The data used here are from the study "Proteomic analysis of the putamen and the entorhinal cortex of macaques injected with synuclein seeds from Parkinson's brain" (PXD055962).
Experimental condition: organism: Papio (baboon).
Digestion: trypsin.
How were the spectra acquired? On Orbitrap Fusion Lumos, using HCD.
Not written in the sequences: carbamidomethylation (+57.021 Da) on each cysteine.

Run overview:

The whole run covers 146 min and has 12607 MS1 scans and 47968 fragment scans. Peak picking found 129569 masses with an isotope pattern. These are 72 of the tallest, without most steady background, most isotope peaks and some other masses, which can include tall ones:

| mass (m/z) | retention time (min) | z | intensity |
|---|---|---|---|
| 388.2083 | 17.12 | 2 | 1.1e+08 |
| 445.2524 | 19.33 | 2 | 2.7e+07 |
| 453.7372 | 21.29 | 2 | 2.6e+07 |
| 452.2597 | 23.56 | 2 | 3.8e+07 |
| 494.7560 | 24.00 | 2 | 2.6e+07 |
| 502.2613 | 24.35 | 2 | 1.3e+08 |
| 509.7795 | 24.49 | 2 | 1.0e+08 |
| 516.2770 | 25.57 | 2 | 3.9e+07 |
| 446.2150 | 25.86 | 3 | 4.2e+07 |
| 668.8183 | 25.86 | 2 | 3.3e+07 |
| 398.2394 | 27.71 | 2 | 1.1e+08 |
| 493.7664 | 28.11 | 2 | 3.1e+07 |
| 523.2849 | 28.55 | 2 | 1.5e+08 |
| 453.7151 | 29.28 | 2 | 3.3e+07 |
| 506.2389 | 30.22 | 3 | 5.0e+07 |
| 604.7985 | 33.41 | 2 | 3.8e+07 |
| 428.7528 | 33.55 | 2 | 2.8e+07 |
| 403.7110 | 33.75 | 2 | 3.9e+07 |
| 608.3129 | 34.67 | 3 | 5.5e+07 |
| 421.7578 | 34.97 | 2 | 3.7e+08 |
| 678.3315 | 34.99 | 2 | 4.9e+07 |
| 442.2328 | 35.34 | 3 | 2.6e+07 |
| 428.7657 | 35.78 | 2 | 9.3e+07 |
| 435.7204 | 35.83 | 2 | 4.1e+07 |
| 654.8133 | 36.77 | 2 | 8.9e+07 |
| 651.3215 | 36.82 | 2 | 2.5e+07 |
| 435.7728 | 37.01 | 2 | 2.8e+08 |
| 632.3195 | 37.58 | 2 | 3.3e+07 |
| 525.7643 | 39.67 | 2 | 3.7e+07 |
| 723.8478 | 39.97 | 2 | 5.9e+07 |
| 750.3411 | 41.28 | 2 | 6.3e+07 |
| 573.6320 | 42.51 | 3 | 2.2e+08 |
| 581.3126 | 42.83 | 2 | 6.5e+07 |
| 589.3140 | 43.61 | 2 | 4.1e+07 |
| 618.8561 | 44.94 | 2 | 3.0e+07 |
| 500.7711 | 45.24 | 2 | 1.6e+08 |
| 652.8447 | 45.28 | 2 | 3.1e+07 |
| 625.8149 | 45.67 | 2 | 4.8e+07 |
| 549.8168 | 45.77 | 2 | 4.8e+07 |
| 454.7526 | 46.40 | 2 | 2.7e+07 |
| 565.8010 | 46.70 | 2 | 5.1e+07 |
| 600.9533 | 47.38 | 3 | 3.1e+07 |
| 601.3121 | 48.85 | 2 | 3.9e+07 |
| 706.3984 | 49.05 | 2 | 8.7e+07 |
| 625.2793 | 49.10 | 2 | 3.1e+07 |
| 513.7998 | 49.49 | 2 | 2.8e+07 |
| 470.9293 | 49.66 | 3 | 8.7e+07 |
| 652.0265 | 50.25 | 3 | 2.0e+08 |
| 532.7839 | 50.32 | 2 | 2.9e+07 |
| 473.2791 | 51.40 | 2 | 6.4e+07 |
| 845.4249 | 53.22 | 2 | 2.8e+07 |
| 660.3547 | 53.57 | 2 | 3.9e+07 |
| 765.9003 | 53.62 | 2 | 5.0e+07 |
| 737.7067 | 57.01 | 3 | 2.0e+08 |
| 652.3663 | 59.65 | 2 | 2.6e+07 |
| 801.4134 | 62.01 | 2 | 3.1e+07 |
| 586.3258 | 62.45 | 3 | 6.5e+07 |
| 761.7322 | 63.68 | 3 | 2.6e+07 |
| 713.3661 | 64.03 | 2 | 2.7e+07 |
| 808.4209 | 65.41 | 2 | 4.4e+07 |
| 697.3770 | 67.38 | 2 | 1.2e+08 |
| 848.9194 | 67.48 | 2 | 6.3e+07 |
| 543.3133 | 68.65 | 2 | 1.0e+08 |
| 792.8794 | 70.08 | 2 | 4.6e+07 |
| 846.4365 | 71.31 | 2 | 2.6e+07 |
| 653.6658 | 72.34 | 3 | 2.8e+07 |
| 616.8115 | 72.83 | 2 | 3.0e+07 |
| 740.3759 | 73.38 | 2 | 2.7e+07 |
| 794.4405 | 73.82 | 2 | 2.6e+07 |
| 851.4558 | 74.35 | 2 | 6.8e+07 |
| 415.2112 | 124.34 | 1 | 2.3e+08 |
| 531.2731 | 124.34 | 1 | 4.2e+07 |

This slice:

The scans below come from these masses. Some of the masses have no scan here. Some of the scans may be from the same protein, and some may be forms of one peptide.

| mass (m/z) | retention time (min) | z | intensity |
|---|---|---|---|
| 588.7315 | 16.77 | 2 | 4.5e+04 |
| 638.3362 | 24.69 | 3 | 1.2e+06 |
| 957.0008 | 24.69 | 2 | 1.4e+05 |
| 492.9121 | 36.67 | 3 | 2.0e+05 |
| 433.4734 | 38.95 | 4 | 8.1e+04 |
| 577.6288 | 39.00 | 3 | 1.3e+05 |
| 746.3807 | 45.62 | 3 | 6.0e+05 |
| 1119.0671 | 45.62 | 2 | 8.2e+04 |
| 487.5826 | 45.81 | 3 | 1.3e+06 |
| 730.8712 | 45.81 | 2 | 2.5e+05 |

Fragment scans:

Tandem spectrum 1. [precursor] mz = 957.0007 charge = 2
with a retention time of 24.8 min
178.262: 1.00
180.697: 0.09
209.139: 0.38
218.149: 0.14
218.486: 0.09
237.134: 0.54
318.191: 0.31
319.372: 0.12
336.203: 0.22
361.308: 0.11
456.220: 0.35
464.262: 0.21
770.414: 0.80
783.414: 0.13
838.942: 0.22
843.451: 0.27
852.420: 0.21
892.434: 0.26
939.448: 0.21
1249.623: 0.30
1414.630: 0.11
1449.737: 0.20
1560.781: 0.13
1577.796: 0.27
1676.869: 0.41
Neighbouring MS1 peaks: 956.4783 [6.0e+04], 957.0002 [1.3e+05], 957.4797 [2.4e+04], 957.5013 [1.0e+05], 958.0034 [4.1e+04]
Proposed peptides:
1. HVVQSISTEQEKETVAK (0.90)
Identified fragments: a2 209.14, y2 218.15, b2 237.13, b3-H2O 318.19, b3 336.20, b4 464.26, y15^2+ 838.94, y11 1249.62, y13 1449.74, y14-NH3 1560.78, y14 1577.80, y15 1676.87

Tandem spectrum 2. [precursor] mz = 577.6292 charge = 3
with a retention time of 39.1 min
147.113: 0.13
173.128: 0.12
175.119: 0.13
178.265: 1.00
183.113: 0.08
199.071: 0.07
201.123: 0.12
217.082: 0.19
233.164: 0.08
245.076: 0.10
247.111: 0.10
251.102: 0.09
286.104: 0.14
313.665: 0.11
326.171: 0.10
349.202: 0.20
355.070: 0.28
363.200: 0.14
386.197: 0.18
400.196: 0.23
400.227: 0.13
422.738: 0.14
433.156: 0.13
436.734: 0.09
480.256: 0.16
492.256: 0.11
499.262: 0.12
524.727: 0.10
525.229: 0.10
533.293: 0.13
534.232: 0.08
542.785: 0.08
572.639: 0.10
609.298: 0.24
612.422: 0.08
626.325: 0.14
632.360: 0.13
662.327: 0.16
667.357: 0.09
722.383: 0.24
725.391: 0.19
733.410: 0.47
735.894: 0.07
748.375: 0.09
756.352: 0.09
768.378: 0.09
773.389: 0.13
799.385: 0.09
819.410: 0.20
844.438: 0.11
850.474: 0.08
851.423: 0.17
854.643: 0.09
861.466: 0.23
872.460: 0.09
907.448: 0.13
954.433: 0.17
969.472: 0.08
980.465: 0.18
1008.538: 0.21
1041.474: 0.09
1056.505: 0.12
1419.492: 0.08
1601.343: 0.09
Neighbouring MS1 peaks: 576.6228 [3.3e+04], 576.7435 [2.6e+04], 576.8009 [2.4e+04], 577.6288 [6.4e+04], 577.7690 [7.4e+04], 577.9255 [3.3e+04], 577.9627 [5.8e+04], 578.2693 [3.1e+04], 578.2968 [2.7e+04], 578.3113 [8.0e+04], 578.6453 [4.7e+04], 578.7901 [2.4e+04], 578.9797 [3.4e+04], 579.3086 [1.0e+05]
Proposed peptides:
1. NRLDYHIAVQNMTR (0.90)
Identified fragments: y1 175.12, b6^2+ 400.20, b8^2+ 492.26, b4 499.26, b5 662.33, y6 748.38, b6 799.39, y7 819.41
Further peaks fit a co-eluting peptide: RKDPEVFQTVSEGLK (3+), giving y1 147.11, b3 400.23, y5 533.29, b5 626.33, y6 632.36, b6 725.39, y7 733.41, y8 861.47, b7 872.46, y9 1008.54

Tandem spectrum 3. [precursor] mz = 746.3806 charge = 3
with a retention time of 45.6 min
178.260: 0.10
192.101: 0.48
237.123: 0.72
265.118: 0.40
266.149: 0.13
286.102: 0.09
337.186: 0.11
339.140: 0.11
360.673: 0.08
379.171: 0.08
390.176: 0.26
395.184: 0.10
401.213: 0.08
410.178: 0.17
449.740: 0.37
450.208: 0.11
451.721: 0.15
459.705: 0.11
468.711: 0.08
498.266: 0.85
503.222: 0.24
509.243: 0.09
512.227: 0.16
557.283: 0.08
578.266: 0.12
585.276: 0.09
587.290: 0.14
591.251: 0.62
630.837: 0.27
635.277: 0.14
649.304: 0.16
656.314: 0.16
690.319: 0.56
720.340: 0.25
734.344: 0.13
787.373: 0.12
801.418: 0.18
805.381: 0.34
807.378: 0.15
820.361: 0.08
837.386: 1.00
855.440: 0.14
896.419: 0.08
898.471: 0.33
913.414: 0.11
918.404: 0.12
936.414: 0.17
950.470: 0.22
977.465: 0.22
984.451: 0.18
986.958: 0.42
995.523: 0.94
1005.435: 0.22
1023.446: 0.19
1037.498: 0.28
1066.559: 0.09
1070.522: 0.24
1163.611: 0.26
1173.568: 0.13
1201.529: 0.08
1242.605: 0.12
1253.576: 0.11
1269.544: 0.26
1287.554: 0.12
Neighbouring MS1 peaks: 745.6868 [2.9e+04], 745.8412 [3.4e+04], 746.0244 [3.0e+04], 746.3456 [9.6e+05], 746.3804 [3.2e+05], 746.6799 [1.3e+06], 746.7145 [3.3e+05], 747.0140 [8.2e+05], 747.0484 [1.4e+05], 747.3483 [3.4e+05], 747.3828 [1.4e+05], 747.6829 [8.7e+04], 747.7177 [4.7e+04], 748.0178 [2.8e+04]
Proposed peptides:
1. TAPPAAPAGEGGPPAPPPNLTSNR (0.90)
Identified fragments: int(APP) 266.15, int(APPA) 337.19, y7^2+ 401.21, y8^2+ 449.74, y9^2+ 498.27, y12^2+ 630.84, y7 801.42, y8 898.47, b12 977.47, y9 995.52, y10 1066.56, y11 1163.61, b15 1242.61

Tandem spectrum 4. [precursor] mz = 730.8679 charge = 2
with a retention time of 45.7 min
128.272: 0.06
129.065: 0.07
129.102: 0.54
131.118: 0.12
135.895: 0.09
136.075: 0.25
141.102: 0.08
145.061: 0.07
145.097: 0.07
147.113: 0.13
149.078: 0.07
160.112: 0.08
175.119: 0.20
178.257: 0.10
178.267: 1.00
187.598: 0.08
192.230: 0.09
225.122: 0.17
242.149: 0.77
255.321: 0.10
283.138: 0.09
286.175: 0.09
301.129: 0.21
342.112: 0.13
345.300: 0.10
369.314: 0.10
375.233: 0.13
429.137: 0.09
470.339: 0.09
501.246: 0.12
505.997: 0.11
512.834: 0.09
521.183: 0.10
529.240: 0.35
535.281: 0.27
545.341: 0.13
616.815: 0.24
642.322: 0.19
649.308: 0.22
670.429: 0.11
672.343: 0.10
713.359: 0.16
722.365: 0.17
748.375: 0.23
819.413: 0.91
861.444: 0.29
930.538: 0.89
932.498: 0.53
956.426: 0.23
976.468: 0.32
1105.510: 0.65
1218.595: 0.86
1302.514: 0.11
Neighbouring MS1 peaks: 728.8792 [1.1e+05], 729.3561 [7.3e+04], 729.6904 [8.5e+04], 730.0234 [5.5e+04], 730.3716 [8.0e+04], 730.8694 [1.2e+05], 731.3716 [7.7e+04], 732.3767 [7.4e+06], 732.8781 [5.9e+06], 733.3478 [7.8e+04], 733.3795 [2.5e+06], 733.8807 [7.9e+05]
Against scan 2, this peptide measures about 270.14 Da lighter. The peaks in common include that scan's y1, y6 and y7. Moved by the same mass: that scan's b6 to 529.24 (b4 here).
Proposed peptides:
1. LDYHIAVQNMTR (0.99)
Identified fragments: imm. Y 136.08, y1 175.12, a4 501.25, b4 529.24, y9^2+ 535.28, y10^2+ 616.82, b5 642.32, y5 649.31, b6 713.36, y6 748.38, y7 819.41, y8 932.50

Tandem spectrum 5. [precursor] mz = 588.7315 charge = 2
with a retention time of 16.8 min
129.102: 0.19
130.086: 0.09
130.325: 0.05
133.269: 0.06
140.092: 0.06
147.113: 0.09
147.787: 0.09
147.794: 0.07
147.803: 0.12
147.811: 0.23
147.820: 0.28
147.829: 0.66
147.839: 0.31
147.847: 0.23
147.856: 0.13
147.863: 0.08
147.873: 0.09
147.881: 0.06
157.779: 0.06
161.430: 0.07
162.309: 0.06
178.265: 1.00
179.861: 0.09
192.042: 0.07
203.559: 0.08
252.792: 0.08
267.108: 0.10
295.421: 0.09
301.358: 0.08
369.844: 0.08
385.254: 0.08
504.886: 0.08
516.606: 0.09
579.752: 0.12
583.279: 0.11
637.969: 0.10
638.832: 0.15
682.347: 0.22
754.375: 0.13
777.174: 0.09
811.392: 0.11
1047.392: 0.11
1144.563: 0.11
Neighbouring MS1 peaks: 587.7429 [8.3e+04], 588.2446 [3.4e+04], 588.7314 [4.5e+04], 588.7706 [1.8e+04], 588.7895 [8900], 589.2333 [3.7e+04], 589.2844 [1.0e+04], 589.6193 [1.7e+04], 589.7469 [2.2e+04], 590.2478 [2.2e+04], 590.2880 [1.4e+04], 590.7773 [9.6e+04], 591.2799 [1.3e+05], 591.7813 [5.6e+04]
Proposed peptides: no confident match

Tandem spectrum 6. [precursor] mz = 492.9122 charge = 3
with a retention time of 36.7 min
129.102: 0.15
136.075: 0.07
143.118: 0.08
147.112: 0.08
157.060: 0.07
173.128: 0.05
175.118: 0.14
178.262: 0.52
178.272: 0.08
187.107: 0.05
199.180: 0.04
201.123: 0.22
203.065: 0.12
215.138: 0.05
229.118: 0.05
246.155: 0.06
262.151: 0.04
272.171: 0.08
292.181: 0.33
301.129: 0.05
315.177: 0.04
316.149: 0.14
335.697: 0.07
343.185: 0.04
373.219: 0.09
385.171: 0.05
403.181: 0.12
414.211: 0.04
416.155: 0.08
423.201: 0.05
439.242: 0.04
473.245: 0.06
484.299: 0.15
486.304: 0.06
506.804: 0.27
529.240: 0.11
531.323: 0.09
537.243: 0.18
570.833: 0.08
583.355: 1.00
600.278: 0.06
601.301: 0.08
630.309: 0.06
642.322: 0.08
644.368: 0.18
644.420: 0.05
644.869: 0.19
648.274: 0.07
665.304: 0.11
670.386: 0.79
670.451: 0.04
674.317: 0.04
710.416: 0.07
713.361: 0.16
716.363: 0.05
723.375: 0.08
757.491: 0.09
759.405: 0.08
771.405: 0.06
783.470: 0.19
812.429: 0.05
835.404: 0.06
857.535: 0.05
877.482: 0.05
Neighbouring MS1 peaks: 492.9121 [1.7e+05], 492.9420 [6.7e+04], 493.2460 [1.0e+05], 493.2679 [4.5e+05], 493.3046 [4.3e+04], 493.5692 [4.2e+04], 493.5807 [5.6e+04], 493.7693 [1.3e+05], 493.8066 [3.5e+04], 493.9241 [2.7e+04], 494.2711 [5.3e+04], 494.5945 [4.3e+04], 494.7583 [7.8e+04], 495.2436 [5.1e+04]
Relative to scan 4, the neutral mass is about 15.99 Da heavier. Recurring here: that scan's b4, b5, b6 and y1. Shifted by that mass: that scan's y5 to 665.30, y7 to 835.40.
Proposed peptides:
1. LDYHIAVQNM[Oxidation]TR (0.99)
Identified fragments: imm. Y 136.08, y1 175.12, a2 201.12, b2 229.12, y3 423.20, y4-CH4SO 473.25, b4 529.24, y4 537.24, y5-CH4SO 601.30, b5 642.32, y5-NH3 648.27, y5 665.30, b6 713.36, y7-CH4SO 771.41, b7 812.43, y7 835.40
Further peaks fit a co-eluting peptide: SDISPLTPR (2+), giving b2 203.07, y2 272.17, b3 316.15, y3 373.22, b4 403.18, y4 486.30, y5 583.36, y6 670.39, y7 783.47

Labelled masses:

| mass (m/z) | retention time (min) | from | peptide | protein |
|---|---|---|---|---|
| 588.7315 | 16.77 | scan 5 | unknown | - |
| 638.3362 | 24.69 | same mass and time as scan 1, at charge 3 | HVVQSISTEQEKETVAK | ATP5PB |
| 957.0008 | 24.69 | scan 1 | HVVQSISTEQEKETVAK | ATP5PB |
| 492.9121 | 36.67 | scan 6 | LDYHIAVQNM[Oxidation]TR | ATP5PB |
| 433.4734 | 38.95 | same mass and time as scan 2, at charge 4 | NRLDYHIAVQNMTR | ATP5PB |
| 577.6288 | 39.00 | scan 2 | NRLDYHIAVQNMTR | ATP5PB |
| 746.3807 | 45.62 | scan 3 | TAPPAAPAGEGGPPAPPPNLTSNR | VAMP2 |
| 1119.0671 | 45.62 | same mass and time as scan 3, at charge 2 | TAPPAAPAGEGGPPAPPPNLTSNR | VAMP2 |
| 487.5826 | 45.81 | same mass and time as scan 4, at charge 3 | LDYHIAVQNMTR | ATP5PB |
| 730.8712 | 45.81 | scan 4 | LDYHIAVQNMTR | ATP5PB |

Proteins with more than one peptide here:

- Scans 1, 2, 4 and 6: 3 peptides of ATP synthase subunit b (ATP5PB, A0A096N2L0, Papio anubis). These scans cover residues 195-208 and 222-238 of its 256 residues.